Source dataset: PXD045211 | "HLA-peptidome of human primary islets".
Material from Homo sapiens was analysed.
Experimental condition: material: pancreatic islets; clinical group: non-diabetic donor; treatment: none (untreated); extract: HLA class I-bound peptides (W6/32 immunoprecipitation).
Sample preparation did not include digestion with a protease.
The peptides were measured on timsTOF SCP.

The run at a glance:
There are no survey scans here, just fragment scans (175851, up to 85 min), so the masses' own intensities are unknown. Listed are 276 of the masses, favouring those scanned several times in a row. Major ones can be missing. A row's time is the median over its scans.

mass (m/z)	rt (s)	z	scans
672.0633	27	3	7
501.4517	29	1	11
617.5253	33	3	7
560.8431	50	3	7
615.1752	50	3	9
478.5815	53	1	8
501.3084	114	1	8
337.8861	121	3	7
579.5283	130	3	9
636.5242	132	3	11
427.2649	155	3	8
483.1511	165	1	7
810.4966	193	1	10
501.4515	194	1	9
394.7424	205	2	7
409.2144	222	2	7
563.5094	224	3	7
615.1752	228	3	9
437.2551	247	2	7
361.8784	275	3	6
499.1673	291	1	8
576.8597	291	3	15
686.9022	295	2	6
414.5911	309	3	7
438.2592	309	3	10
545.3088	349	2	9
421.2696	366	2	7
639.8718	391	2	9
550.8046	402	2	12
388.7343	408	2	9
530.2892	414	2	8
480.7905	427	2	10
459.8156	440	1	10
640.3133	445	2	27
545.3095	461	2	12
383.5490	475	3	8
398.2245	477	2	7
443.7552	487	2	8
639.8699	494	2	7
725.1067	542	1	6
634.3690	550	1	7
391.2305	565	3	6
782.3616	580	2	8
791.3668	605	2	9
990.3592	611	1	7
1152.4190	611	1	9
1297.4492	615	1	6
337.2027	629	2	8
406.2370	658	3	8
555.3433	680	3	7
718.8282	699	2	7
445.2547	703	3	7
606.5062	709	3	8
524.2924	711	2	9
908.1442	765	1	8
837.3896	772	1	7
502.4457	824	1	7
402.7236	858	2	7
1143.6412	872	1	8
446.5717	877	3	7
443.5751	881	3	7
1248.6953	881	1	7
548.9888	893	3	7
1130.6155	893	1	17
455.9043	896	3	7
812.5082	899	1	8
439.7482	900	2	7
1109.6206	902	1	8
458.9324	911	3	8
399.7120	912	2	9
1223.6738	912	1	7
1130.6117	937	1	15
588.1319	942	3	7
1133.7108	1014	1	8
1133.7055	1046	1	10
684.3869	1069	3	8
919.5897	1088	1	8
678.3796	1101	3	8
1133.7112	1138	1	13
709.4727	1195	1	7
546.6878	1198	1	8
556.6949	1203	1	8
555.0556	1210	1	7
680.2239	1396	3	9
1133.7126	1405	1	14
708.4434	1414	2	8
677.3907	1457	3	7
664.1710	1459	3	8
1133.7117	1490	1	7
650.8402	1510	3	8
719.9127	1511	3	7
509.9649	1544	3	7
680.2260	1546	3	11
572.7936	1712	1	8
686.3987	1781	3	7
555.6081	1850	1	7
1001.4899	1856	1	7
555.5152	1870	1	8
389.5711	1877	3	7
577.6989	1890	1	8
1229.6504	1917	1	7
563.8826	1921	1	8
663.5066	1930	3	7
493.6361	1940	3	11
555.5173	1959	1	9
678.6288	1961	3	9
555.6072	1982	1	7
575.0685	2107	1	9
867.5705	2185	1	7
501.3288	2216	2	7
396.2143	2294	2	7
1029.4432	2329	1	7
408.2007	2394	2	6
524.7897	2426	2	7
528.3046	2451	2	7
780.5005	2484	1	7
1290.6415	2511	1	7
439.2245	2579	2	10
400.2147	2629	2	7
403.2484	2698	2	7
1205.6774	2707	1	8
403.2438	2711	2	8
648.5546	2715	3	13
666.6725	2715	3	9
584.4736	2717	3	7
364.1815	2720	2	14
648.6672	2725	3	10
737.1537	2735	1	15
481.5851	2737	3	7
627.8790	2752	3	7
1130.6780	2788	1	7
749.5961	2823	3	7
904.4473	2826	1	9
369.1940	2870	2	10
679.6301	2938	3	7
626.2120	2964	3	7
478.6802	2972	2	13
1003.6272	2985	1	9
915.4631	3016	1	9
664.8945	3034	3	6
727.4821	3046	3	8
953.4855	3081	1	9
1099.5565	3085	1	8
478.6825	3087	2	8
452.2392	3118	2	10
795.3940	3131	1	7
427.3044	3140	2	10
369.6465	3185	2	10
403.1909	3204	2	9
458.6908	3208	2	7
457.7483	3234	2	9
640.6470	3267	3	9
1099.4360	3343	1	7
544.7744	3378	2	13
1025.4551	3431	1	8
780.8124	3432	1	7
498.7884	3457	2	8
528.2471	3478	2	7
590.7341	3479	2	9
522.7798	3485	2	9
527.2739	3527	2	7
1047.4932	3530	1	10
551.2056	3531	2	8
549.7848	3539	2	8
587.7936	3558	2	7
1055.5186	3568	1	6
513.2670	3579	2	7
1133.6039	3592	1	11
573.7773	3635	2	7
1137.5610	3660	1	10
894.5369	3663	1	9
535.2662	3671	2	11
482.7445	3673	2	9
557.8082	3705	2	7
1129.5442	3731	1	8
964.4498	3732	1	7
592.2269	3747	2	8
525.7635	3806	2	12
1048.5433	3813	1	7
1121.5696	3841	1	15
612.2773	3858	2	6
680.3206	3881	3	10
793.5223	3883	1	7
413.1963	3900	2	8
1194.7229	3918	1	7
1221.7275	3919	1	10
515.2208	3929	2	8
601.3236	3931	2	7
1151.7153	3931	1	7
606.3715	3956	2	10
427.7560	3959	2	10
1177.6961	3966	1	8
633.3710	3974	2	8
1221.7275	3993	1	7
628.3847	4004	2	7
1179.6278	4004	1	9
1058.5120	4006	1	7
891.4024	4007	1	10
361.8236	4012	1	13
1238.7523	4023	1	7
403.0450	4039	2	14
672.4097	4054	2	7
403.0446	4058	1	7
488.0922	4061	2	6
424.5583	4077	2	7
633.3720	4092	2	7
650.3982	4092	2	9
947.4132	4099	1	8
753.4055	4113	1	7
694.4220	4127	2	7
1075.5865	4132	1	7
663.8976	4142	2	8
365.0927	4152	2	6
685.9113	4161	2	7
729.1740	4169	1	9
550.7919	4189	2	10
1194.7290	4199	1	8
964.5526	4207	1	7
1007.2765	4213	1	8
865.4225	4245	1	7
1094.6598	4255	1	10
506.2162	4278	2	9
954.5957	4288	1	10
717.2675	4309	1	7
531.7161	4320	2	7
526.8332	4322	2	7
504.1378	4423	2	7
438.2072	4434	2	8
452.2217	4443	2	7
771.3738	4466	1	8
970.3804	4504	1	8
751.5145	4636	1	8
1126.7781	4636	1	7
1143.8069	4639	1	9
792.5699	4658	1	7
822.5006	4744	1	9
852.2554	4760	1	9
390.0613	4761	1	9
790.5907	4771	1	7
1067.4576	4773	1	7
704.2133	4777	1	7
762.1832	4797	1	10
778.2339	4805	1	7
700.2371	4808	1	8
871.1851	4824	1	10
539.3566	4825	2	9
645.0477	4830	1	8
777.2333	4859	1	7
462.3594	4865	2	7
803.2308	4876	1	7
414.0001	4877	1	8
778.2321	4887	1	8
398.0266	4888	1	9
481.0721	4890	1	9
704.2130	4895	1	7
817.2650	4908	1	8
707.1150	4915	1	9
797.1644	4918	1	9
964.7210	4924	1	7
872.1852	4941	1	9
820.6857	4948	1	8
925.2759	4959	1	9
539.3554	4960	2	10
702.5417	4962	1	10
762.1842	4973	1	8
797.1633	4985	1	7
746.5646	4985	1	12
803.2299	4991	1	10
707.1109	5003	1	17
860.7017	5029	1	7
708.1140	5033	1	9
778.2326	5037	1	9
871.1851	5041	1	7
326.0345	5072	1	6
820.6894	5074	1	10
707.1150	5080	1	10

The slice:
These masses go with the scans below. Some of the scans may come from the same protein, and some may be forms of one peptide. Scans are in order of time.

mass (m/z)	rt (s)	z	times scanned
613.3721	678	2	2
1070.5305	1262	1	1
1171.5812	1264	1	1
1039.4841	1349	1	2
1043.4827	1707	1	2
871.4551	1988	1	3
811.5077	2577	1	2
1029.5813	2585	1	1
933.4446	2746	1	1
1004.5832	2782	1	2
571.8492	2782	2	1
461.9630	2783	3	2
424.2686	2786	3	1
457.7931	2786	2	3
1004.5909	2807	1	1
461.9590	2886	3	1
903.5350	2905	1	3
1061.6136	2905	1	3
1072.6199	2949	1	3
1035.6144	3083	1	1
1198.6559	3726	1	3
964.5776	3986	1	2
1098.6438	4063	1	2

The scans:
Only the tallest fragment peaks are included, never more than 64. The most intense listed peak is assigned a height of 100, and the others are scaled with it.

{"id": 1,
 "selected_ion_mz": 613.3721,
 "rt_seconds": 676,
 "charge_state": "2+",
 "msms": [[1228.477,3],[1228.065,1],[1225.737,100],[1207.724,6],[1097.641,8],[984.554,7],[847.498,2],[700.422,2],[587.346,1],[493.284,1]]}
Putative IDs:
1) KLHFIFRHK (probable, 90%)
Protein: Calnexin (CANX, P27824) (or a close relative)
Labelled peaks:
- y4, 587.346
- y5, 700.422
- y6, 847.498
- y7, 984.554
- y8, 1097.641
- prec, 1225.737

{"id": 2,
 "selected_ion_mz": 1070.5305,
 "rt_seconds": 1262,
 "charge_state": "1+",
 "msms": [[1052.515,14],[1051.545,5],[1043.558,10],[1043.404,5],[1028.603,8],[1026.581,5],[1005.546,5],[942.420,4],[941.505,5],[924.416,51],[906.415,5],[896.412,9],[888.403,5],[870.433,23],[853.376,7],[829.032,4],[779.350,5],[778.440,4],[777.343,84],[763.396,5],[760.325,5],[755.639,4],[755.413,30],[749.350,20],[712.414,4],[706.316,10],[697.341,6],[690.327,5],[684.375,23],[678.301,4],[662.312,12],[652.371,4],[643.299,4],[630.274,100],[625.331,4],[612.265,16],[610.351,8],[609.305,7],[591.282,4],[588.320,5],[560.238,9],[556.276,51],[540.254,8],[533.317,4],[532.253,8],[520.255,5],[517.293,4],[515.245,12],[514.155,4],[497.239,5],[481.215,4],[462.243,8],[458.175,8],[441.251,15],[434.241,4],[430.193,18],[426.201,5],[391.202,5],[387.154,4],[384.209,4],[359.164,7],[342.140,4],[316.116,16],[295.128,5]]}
Putative IDs:
1) AEDAKDFFK (secure, 99%)
Protein: Prefoldin subunit 5 (PFDN5, Q99471)
Labelled peaks:
- y3, 441.251
- y4, 556.276
- y5, 684.375
- y6, 755.413
- y7, 870.433
- b3, 316.116
- b4, 387.154
- b5, 515.245
- b6, 630.274
- b7, 777.343
- b8, 924.416
- b5-H2O, 497.239
- b6-H2O, 612.265
- b7-NH3, 760.325
- b8-H2O, 906.415
- a7, 749.350
- a8, 896.412
- prec-H2O, 1052.515
- int(KDF), 391.202
- int(DAKD), 430.193
- int(AKDF), 462.243

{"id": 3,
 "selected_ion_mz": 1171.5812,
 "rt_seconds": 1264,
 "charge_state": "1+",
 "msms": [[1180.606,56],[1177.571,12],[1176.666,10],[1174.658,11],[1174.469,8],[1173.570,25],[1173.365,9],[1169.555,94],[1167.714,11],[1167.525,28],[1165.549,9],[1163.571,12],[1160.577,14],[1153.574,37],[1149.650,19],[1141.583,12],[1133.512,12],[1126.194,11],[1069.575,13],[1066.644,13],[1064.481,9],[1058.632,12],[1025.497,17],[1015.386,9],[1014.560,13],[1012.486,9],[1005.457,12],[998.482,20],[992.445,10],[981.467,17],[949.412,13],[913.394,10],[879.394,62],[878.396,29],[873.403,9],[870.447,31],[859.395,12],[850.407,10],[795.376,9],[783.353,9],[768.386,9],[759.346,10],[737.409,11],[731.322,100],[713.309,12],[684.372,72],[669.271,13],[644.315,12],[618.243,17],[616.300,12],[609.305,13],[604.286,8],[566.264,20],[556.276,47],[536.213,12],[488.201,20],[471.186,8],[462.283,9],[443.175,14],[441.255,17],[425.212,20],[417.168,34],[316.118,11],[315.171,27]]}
Relative to scan 2, this peptide measures about 101.05 Da heavier. Shared peaks include that scan's y3, y4, y5 and y7. Shifted by that mass: that scan's b3 to 417.168 (b4 here), b4 to 488.201 (b5 here), b5 to 616.300 (b6 here), b6 to 731.322 (b7 here), b7 to 878.396 (b8 here).
Putative IDs:
1) TAEDAKDFFK (secure, 99%)
Protein: Prefoldin subunit 5 (PFDN5, Q99471)
Labelled peaks:
- y3, 441.255
- y4, 556.276
- y5, 684.372
- y7, 870.447
- b4, 417.168
- b5, 488.201
- b6, 616.300
- b7, 731.322
- b8, 878.396
- b9, 1025.497
- y6-H2O, 737.409
- y8-H2O, 981.467
- b7-H2O, 713.309
- a8, 850.407
- prec-H2O, 1153.574
- int(DAK), 315.171
- int(AED), 316.118

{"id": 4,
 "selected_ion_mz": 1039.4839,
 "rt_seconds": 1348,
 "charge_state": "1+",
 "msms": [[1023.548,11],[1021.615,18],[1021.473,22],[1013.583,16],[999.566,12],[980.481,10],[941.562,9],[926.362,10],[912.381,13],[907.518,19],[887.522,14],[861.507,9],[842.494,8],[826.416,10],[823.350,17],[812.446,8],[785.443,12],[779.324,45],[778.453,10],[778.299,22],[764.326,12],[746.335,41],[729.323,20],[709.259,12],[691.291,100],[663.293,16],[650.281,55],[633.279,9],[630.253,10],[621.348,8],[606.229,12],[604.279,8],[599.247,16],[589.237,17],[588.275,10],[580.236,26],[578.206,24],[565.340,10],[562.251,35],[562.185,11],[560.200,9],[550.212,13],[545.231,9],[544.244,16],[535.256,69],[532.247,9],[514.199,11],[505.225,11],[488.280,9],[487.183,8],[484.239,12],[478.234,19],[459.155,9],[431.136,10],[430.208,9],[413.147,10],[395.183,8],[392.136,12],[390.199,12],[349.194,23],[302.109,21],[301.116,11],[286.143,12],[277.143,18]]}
Putative IDs:
1) LFEDGEMAK (secure, 99%)
Protein: Diacylglycerol kinase alpha (DGKA, P23743)
Labelled peaks:
- y3, 349.194
- y4, 478.234
- y5, 535.256
- y6, 650.281
- y7, 779.324
- b3, 390.199
- b4, 505.225
- b5, 562.251
- b6, 691.291
- b5-H2O, 544.244
- a6, 663.293
- prec-H2O, 1021.473
- int(EDGE), 431.136

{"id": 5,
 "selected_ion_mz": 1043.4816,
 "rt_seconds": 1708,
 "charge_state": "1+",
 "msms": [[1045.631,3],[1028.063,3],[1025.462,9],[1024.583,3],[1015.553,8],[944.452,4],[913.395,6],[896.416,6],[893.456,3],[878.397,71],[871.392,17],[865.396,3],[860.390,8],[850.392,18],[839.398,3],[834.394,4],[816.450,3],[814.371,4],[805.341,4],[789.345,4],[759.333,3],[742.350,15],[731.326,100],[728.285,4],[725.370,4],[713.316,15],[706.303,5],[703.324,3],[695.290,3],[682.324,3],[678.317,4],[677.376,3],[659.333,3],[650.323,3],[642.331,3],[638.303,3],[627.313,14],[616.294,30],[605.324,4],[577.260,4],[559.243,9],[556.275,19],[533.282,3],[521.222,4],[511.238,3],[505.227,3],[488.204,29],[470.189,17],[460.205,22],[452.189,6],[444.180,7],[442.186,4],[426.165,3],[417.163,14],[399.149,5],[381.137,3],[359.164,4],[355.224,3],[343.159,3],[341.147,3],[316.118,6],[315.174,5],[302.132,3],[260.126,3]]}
Compared with scan 3, the neutral mass is about 128.10 Da lighter. Shared peaks include scan 3's b4, b5, b6, b7 and b8. Shifted by that mass: that scan's y5 to 556.275 (y4 here), y7 to 742.350 (y6 here).
Putative IDs:
1) TAEDAKDFF (secure, 99%)
Protein: Prefoldin subunit 5 (PFDN5, Q99471)
Labelled peaks:
- y4, 556.275
- y5, 627.313
- y6, 742.350
- y7, 871.392
- b3, 302.132
- b4, 417.163
- b5, 488.204
- b6, 616.294
- b7, 731.326
- b8, 878.397
- b4-H2O, 399.149
- b5-H2O, 470.189
- b7-H2O, 713.316
- b8-H2O, 860.390
- a5, 460.205
- a7, 703.324
- a8, 850.392
- prec-H2O, 1025.462
- int(AED), 316.118

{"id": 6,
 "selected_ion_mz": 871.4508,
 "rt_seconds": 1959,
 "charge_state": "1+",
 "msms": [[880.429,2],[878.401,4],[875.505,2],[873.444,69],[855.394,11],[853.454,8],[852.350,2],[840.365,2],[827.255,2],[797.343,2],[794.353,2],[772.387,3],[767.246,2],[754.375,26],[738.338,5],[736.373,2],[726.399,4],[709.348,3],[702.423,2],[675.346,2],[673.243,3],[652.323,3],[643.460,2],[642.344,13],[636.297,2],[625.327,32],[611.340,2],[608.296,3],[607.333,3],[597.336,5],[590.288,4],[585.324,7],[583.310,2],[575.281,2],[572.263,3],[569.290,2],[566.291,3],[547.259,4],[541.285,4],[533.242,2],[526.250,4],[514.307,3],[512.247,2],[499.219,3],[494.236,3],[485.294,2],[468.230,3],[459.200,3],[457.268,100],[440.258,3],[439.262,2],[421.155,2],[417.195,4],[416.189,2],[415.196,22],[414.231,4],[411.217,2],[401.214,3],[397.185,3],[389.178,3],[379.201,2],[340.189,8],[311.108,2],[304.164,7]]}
Putative IDs:
1) TQGQPLEV (secure, 99%)
Protein: Protein O-mannosyl-transferase 1 (POMT1, Q9Y6A1)
Labelled peaks:
- y4, 457.268
- y5, 585.324
- y6, 642.344
- b4, 415.196
- b5, 512.247
- b6, 625.327
- b7, 754.375
- y4-H2O, 439.262
- b4-H2O, 397.185
- b5-H2O, 494.236
- b6-H2O, 607.333
- b6-NH3, 608.296
- b7-H2O, 736.373
- a6, 597.336
- prec-H2O, 853.454
- int(PLE), 340.189

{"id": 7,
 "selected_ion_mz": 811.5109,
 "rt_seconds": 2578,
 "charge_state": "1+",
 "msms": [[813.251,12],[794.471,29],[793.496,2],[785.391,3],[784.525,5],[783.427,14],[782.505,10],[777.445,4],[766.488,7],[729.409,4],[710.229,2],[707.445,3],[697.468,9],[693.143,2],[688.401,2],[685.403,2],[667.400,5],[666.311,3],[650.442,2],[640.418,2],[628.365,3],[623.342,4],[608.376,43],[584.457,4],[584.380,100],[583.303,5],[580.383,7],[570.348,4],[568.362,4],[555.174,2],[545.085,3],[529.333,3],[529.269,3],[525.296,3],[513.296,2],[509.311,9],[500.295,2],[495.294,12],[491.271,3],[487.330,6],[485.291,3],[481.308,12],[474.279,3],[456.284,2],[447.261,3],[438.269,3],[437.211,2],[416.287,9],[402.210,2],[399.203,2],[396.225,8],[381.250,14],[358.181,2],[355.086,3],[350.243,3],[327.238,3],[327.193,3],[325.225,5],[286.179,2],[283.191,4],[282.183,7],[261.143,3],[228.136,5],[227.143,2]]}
Putative IDs:
1) NIPALVGK (secure, 99%)
Protein: Serine palmitoyltransferase 2 (SPTLC2, O15270) (or a close relative)
Labelled peaks:
- y4, 416.287
- y5, 487.330
- y6, 584.380
- y7, 697.468
- b2, 228.136
- b4, 396.225
- b5, 509.311
- b6, 608.376
- a6, 580.383
- prec-H2O, 793.496
- prec-NH3, 794.471
- int(IPA), 282.183
- int(PALV), 381.250
- int(PALVG), 438.269

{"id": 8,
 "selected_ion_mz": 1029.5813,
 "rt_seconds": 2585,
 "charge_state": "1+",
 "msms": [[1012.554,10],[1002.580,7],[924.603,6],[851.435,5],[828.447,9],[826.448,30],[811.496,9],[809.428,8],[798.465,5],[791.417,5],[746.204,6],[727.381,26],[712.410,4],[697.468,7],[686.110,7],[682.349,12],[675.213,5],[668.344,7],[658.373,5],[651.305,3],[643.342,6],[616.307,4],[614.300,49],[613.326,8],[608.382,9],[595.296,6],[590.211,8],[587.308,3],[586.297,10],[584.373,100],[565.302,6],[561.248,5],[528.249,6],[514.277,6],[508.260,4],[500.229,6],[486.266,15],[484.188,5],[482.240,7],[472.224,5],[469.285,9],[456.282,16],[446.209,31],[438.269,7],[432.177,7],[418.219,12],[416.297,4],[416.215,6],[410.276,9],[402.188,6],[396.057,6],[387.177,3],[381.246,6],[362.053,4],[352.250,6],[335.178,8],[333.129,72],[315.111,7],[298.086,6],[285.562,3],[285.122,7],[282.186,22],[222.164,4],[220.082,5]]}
Relative to scan 7, the neutral mass is about 218.07 Da heavier. Recurring here: that scan's y4, y6 and y7. Moved by the same mass: that scan's b2 to 446.209 (b4 here), b4 to 614.300 (b6 here), b5 to 727.381 (b7 here), b6 to 826.448 (b8 here).
Putative IDs:
1) SMNIPALVGK (secure, 99%)
Protein: Serine palmitoyltransferase 2 (SPTLC2, O15270) (or a close relative)
Labelled peaks:
- y4, 416.297
- y6, 584.373
- y7, 697.468
- y8, 811.496
- b3, 333.129
- b4, 446.209
- b6, 614.300
- b7, 727.381
- b8, 826.448
- b8-NH3, 809.428
- a4, 418.219
- a6, 586.297
- a8, 798.465
- prec-NH3, 1012.554
- int(IPA), 282.186
- int(PALV), 381.246
- int(PALVG), 438.269
- a6 isotope, 587.308

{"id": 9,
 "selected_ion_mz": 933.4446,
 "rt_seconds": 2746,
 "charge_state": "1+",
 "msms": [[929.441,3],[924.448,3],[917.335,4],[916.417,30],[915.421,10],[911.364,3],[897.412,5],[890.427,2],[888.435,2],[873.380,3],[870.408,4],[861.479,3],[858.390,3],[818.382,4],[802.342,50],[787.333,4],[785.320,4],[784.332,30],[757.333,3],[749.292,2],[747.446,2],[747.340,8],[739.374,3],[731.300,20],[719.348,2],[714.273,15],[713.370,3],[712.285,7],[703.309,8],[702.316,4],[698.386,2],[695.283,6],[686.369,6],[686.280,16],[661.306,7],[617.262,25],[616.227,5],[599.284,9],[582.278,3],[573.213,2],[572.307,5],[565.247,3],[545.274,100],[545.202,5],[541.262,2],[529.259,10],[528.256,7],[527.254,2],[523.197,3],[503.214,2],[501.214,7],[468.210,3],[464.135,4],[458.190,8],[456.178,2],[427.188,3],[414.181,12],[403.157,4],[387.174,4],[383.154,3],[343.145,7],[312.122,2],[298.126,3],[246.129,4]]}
Putative IDs:
1) SVSDPMNAL (secure, 98%)
Protein: Mediator of RNA polymerase II transcription subunit 15 (MED15, Q96RN5)
Labelled peaks:
- y5, 545.274
- y7, 747.340
- b6, 617.262
- b7, 731.300
- b8, 802.342
- y5-NH3, 528.256
- b5-H2O, 468.210
- b7-NH3, 714.273
- b8-H2O, 784.332
- b8-NH3, 785.320
- a7, 703.309
- prec-H2O, 915.421
- prec-NH3, 916.417
- int(PMN), 343.145
- int(PMNA), 414.181

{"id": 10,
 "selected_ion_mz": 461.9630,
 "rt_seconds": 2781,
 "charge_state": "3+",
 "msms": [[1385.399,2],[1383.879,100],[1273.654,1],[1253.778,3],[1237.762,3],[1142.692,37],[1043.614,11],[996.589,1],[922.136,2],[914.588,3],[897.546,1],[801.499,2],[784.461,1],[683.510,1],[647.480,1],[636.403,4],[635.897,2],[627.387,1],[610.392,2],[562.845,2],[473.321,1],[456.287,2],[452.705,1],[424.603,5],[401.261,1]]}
Putative IDs:
1) LKVELSQLRVAK (secure, 99%)
Protein: Large ribosomal subunit protein uL29 (RPL35, P42766)
Labelled peaks:
- y4, 473.321
- y7, 801.499
- y7++, 401.261
- y8, 914.588
- y9, 1043.614
- y10, 1142.692
- y11++, 635.897
- b8++, 456.287
- b11, 1237.762
- y7-NH3, 784.461
- y8-NH3, 897.546
- y10-H2O++, 562.845
- y11-NH3, 1253.778
- y11-NH3++, 627.387
- b11-H2O++, 610.392
- prec, 1383.879

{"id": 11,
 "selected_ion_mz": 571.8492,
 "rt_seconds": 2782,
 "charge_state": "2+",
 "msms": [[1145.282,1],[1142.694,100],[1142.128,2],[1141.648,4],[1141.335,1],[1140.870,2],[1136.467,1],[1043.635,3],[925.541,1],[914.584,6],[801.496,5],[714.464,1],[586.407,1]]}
Against scan 10, the neutral mass is about 241.18 Da lighter. Recurring here: scan 10's y7, y8 and y9.
Putative IDs:
1) VELSQLRVAK (probable, 90%)
Protein: Large ribosomal subunit protein uL29 (RPL35, P42766)
Labelled peaks:
- y5, 586.407
- y6, 714.464
- y7, 801.496
- y8, 914.584
- y9, 1043.635
- b8, 925.541
- prec, 1142.694

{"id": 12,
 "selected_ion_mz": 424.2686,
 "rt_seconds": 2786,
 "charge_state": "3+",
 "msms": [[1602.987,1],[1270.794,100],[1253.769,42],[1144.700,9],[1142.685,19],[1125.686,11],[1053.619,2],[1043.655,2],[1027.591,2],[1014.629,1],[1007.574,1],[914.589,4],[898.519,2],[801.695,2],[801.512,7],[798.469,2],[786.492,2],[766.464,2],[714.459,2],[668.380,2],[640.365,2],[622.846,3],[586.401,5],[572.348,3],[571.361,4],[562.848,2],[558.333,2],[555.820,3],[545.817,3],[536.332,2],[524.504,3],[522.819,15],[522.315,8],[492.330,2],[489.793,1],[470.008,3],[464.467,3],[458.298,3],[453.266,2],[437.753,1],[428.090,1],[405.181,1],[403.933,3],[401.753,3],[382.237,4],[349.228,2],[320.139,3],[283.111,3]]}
Compared with scan 10, the neutral mass is about 113.08 Da lighter. The peaks in common include that scan's y7, y8 and y10.
Putative IDs:
1) KVELSQLRVAK (secure, 99%)
Protein: Large ribosomal subunit protein uL29 (RPL35, P42766)
Labelled peaks:
- y5, 586.401
- y6, 714.459
- y7, 801.512
- y8, 914.589
- y9, 1043.655
- y9++, 522.315
- y10, 1142.685
- b7, 798.469
- b9, 1053.619
- b10++, 562.848
- y6-NH3++, 349.228
- y10-NH3, 1125.686
- b4-NH3, 453.266
- b6-NH3, 668.380
- prec, 1270.794

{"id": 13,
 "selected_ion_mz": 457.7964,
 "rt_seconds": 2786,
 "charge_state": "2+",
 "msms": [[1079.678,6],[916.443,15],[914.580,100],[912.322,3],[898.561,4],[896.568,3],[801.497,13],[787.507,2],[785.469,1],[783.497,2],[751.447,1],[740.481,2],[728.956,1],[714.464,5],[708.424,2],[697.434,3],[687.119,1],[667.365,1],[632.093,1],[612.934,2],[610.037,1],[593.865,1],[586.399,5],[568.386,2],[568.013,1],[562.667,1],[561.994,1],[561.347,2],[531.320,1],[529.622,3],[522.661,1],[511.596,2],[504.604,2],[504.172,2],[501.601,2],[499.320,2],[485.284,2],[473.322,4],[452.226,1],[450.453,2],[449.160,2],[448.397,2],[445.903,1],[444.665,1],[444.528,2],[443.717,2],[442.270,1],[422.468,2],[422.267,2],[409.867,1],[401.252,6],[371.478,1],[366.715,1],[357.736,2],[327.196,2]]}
Relative to scan 11, this peptide measures about 228.11 Da lighter. Shared peaks include that scan's y6 and y7. Shifted by that mass: that scan's b8 to 697.434 (b6 here).
Putative IDs:
1) LSQLRVAK (probable, 95%)
Protein: Large ribosomal subunit protein uL29 (RPL35, P42766)
Labelled peaks:
- y4, 473.322
- y6, 714.464
- y6++, 357.736
- y7, 801.497
- y7++, 401.252
- b4, 442.270
- b6, 697.434
- b7-NH3, 751.447
- prec, 914.580

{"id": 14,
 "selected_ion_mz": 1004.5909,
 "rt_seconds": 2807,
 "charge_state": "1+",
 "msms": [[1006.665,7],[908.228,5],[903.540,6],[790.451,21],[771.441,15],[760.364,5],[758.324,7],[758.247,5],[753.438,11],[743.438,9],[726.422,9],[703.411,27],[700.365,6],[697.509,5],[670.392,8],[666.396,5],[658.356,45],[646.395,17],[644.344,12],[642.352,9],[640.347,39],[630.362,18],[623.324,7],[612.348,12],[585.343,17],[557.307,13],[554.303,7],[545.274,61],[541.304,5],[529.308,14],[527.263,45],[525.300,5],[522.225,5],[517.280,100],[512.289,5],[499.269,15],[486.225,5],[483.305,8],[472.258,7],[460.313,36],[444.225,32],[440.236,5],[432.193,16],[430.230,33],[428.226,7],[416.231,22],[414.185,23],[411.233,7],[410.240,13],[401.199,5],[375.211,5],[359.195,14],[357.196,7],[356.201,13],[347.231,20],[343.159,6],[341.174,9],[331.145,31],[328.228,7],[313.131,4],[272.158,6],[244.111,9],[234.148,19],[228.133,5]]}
Putative IDs:
1) TLSGWILSK (secure, 99%)
Protein: Calnexin (CANX, P27824)
Labelled peaks:
- y2, 234.148
- y3, 347.231
- y4, 460.313
- y5, 646.395
- y6, 703.411
- y7, 790.451
- y8, 903.540
- b4, 359.195
- b5, 545.274
- b6, 658.356
- b7, 771.441
- b5-H2O, 527.263
- b6-H2O, 640.347
- b7-H2O, 753.438
- a5, 517.280
- a6, 630.362
- a7, 743.438
- int(SGW-H2O), 313.131
- int(SGW), 331.145
- int(GWI), 357.196
- int(LSGW), 444.225

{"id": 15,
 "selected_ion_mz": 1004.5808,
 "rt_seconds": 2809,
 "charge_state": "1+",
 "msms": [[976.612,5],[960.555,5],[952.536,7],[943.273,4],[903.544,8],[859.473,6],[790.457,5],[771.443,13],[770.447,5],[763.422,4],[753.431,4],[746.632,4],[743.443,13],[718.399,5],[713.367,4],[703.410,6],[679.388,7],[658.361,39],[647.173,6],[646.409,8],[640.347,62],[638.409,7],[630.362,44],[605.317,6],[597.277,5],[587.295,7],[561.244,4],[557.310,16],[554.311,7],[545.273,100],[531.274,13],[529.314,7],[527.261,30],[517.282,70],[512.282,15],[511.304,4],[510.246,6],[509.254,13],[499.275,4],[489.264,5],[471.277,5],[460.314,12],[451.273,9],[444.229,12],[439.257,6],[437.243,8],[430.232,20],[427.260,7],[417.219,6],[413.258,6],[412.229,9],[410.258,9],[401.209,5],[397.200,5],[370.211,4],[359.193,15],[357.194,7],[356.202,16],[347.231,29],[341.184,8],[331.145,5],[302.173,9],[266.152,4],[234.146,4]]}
Same precursor as scan 14 and at about the same time. The peaks in common include scan 14's b7, y2, y3, y4, y5, y6, y7 and y8.
Putative IDs:
1) TLSGWILSK (secure, 99%)
Protein: Calnexin (CANX, P27824)
Labelled peaks:
- y2, 234.146
- y3, 347.231
- y4, 460.314
- y5, 646.409
- y6, 703.410
- y7, 790.457
- y8, 903.544
- b3, 302.173
- b4, 359.193
- b5, 545.273
- b6, 658.361
- b7, 771.443
- b4-H2O, 341.184
- b5-H2O, 527.261
- b6-H2O, 640.347
- b7-H2O, 753.431
- a5, 517.282
- a6, 630.362
- a7, 743.443
- int(SGW), 331.145
- int(GWI), 357.194
- int(WIL), 413.258
- int(LSGW), 444.229

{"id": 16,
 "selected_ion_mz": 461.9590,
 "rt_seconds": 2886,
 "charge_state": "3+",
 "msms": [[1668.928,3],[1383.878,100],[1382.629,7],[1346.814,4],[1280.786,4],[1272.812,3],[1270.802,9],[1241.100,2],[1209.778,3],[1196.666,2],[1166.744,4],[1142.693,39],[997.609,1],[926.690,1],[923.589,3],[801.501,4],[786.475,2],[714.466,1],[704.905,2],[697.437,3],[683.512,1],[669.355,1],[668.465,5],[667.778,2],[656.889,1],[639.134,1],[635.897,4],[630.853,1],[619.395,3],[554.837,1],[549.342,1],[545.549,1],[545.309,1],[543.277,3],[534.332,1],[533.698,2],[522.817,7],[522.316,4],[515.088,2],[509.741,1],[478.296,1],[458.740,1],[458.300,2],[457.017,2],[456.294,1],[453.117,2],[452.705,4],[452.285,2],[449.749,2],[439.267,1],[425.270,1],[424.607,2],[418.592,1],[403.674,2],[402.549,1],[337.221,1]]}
Same precursor as scan 10, but 2 min later. Shared peaks include that scan's b8++, y7, y10 and y11++.
Putative IDs:
1) LKVELSQLRVAK (secure, 99%)
Protein: Large ribosomal subunit protein uL29 (RPL35, P42766)
Labelled peaks:
- y6, 714.466
- y7, 801.501
- y9++, 522.316
- y10, 1142.693
- y11, 1270.802
- y11++, 635.897
- b8++, 456.294
- b9++, 534.332
- b10, 1166.744
- b11++, 619.395
- y6-NH3, 697.437
- b4-H2O, 452.285
- prec, 1383.878

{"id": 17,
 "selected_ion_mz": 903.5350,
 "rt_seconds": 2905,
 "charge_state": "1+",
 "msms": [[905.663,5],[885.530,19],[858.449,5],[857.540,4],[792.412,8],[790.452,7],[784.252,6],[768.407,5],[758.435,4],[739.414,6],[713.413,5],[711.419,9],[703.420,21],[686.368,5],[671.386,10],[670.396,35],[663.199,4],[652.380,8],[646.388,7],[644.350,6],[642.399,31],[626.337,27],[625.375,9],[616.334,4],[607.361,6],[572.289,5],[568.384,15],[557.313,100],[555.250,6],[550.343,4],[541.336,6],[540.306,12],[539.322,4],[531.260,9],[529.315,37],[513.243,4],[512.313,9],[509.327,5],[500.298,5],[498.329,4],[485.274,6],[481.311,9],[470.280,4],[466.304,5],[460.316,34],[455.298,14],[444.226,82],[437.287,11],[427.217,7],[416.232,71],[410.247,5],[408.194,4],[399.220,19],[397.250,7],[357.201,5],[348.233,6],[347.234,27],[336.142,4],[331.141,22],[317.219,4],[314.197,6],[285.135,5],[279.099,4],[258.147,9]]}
Relative to scan 15, the neutral mass is about 101.05 Da lighter. Recurring here: scan 15's y3, y4, y6 and y7. Shifted by that mass: that scan's b4 to 258.147 (b3 here), b5 to 444.226 (b4 here), b6 to 557.313 (b5 here), b7 to 670.396 (b6 here).
Putative IDs:
1) LSGWILSK (secure, 99%)
Protein: Calnexin (CANX, P27824)
Labelled peaks:
- y3, 347.234
- y4, 460.316
- y6, 703.420
- y7, 790.452
- b3, 258.147
- b4, 444.226
- b5, 557.313
- b6, 670.396
- b7-H2O, 739.414
- a4, 416.232
- a5, 529.315
- a6, 642.399
- prec-H2O, 885.530
- int(SGW), 331.141
- int(GWI), 357.201
- int(GWIL), 470.280
- int(WILS), 500.298
- y3 isotope, 348.233

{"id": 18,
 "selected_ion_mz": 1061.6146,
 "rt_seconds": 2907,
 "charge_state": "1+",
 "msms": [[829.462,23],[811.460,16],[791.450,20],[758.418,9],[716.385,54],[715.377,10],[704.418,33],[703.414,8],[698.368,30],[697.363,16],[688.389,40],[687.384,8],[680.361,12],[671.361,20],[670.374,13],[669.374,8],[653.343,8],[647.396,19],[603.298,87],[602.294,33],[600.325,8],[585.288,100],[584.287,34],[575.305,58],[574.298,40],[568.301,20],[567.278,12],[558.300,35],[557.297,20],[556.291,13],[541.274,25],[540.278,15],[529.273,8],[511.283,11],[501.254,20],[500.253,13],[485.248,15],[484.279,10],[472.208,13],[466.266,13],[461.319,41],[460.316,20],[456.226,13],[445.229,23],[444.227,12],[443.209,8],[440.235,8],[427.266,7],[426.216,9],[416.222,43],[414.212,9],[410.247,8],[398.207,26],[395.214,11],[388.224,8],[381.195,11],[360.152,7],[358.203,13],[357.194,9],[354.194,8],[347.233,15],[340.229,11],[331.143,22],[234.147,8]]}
Against scan 14, this peptide measures about 57.02 Da heavier. Shared peaks include that scan's y2, y3, y4 and y6. Moved by the same mass: scan 14's b4 to 416.222 (b5 here), b5 to 602.294 (b6 here), b6 to 715.377 (b7 here).
Putative IDs:
1) GTLSGWILSK (secure, 99%)
Protein: Calnexin (CANX, P27824)
Labelled peaks:
- y2, 234.147
- y3, 347.233
- y4, 460.316
- y6, 703.414
- b5, 416.222
- b6, 602.294
- b7, 715.377
- b5-H2O, 398.207
- b6-H2O, 584.287
- b7-H2O, 697.363
- a5, 388.224
- a6, 574.298
- a7, 687.384

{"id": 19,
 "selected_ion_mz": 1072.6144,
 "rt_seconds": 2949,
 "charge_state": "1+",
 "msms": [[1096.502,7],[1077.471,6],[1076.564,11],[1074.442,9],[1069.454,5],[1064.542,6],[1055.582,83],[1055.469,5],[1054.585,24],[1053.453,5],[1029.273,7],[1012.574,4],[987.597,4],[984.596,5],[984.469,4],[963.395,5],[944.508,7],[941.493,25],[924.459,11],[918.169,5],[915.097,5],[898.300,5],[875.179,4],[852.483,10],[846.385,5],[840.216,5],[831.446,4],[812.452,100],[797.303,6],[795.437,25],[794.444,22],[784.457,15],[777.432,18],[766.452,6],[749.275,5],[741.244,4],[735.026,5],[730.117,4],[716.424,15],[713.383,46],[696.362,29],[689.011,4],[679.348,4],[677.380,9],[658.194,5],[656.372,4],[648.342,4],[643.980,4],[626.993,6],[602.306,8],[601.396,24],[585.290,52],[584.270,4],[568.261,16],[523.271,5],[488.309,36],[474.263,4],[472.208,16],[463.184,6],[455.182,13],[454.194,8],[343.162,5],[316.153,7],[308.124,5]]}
Putative IDs:
1) QLDDLKVEL (probable, 90%)
Protein: Large ribosomal subunit protein uL29 (RPL35, P42766)
Labelled peaks:
- y4, 488.309
- y5, 601.396
- y6, 716.424
- y7, 831.446
- b4, 472.208
- b5, 585.290
- b6, 713.383
- b7, 812.452
- b8, 941.493
- b4-H2O, 454.194
- b4-NH3, 455.182
- b5-NH3, 568.261
- b6-NH3, 696.362
- b7-H2O, 794.444
- b7-NH3, 795.437
- b8-NH3, 924.459
- a7, 784.457
- prec-H2O, 1054.585

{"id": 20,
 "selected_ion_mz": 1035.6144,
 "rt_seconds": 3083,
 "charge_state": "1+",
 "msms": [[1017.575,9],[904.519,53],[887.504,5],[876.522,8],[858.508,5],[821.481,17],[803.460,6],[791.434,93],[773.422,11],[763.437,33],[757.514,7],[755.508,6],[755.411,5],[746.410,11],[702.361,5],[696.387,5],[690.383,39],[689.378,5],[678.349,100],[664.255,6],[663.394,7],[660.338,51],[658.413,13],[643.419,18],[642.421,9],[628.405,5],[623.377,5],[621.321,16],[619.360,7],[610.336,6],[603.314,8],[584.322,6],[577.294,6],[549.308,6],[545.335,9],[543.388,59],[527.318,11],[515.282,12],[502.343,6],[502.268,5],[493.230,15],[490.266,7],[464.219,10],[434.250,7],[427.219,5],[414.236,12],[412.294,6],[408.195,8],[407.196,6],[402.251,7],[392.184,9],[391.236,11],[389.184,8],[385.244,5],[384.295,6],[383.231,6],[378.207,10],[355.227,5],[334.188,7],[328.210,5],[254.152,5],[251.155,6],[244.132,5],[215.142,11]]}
Putative IDs:
1) TLYDKGLLL (secure, 99%)
Protein: Ribosomal oxygenase 1 (RIOX1, Q9H6W3)
Labelled peaks:
- y5, 543.388
- y6, 658.413
- y7, 821.481
- b2, 215.142
- b3, 378.207
- b4, 493.230
- b5, 621.321
- b6, 678.349
- b7, 791.434
- b8, 904.519
- y7-H2O, 803.460
- b5-H2O, 603.314
- b6-H2O, 660.338
- b7-H2O, 773.422
- b8-NH3, 887.504
- a7, 763.437
- a8, 876.522
- int(DK), 244.132
- int(LYD), 392.184
- int(YDK), 407.196
- int(KGLL), 412.294
- int(DKGL), 414.236
- int(YDKG), 464.219

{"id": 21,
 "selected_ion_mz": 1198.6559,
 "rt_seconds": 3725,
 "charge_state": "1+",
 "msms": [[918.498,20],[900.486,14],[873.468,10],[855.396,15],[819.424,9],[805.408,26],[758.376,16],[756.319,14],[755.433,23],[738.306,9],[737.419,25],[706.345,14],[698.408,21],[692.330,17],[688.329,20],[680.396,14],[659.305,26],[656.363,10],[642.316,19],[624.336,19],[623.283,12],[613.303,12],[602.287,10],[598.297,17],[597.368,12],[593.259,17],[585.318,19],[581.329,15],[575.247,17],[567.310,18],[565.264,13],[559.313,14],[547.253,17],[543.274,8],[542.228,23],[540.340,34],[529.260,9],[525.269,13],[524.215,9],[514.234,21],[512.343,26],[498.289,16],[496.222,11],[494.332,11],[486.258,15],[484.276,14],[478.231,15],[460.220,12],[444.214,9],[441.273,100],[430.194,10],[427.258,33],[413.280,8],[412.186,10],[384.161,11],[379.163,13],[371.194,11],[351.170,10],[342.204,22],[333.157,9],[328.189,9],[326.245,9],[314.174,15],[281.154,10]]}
Putative IDs:
1) VLIDVGTGYYV (secure, 99%)
Protein: Prefoldin subunit 5 (PFDN5, Q99471)
Labelled peaks:
- y2, 281.154
- y3, 444.214
- y5, 602.287
- y6, 659.305
- y7, 758.376
- b3, 326.245
- b4, 441.273
- b5, 540.340
- b6, 597.368
- b7, 698.408
- b8, 755.433
- b9, 918.498
- y8-H2O, 855.396
- b7-H2O, 680.396
- b8-H2O, 737.419
- b9-H2O, 900.486
- a4, 413.280
- a5, 512.343
- int(IDV), 328.189
- int(LID), 342.204
- int(GTGY), 379.163
- int(GYY), 384.161

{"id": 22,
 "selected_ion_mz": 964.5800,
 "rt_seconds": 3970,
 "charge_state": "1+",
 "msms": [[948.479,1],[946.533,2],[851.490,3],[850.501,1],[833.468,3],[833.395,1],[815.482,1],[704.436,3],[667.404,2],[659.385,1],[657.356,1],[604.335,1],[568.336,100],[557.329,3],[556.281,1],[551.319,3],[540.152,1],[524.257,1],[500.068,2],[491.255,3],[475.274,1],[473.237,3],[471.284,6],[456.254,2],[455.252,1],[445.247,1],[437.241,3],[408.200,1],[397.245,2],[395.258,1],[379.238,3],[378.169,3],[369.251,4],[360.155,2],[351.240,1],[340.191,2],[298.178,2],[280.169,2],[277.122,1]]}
Putative IDs:
1) LPSVPPLEL (secure, 99%)
Protein: Mediator of RNA polymerase II transcription subunit 15 (MED15, Q96RN5)
Labelled peaks:
- y4, 471.284
- y5, 568.336
- y6, 667.404
- y8, 851.490
- b3, 298.178
- b4, 397.245
- b7, 704.436
- b4-H2O, 379.238
- a4, 369.251
- int(PLE), 340.191
- int(PPLE), 437.241

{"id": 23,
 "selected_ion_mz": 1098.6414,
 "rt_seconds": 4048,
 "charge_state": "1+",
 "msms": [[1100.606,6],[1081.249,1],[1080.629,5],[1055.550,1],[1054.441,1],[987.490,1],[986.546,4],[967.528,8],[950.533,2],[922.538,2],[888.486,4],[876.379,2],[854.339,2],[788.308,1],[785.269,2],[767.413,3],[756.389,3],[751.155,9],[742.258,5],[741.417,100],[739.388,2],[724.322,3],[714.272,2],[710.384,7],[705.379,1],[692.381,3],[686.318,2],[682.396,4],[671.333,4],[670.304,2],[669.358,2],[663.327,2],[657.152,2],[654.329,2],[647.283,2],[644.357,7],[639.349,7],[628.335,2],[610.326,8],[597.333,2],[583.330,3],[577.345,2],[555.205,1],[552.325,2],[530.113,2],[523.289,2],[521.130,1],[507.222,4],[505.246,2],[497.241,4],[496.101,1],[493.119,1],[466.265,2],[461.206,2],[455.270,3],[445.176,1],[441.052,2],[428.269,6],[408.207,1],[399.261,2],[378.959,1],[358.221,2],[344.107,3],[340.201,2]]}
Putative IDs:
1) LPFPPSAGSIL (secure, 99%)
Protein: Caspase recruitment domain-containing protein 10 (CARD10, Q9BWT7)
Labelled peaks:
- y7, 644.357
- y8, 741.417
- y9, 888.486
- b3, 358.221
- b4, 455.270
- b5, 552.325
- b6, 639.349
- b7, 710.384
- b8, 767.413
- b10, 967.528
- b7-H2O, 692.381
- a7, 682.396
- prec-H2O, 1080.629
- int(PPSAGS), 497.241

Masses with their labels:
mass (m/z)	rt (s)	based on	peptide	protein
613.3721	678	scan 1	KLHFIFRHK	CANX (or a close relative)
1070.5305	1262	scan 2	AEDAKDFFK	PFDN5
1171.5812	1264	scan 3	TAEDAKDFFK	PFDN5
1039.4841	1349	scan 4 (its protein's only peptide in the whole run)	LFEDGEMAK	DGKA (rests on one peptide)
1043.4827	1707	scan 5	TAEDAKDFF	PFDN5
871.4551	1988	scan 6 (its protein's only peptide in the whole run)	TQGQPLEV	POMT1 (rests on one peptide)
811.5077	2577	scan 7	NIPALVGK	SPTLC2 (or a close relative)
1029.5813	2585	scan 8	SMNIPALVGK	SPTLC2 (or a close relative)
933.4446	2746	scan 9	SVSDPMNAL	MED15
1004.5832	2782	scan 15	TLSGWILSK	CANX
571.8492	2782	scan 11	VELSQLRVAK	RPL35
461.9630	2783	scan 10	LKVELSQLRVAK	RPL35
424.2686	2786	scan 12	KVELSQLRVAK	RPL35
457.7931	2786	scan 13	LSQLRVAK	RPL35
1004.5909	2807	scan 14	TLSGWILSK	CANX
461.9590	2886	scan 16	LKVELSQLRVAK	RPL35
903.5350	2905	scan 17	LSGWILSK	CANX
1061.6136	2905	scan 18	GTLSGWILSK	CANX
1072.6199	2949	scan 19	QLDDLKVEL	RPL35
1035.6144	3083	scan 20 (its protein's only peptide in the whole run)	TLYDKGLLL	RIOX1 (rests on one peptide)
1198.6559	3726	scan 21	VLIDVGTGYYV	PFDN5
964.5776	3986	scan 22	LPSVPPLEL	MED15
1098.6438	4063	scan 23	LPFPPSAGSIL	CARD10

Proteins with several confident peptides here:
- Scans 1, 14, 15, 17 and 18: 4 peptides of Calnexin (CANX, P27824). These scans cover residues 78-87 and 199-207 of its 592 residues. 1 of the peptides could also come from a close relative.
- Scans 2, 3, 5 and 21: 4 peptides of Prefoldin subunit 5 (PFDN5, Q99471). These scans cover residues 82-92 and 95-104 of its 154 residues.
- Scans 7 and 8: 2 peptides of Serine palmitoyltransferase 2 (SPTLC2, O15270). These scans cover residues 243-252 of its 562 residues. Each could also come from a close relative.
- Scans 9 and 22: 2 peptides of Mediator of RNA polymerase II transcription subunit 15 (MED15, Q96RN5). These scans cover residues 77-85 and 715-723 of its 788 residues.
- Scans 10, 11, 12, 13, 16 and 19: 5 peptides of Large ribosomal subunit protein uL29 (RPL35, P42766). These scans cover residues 20-35 of its 123 residues.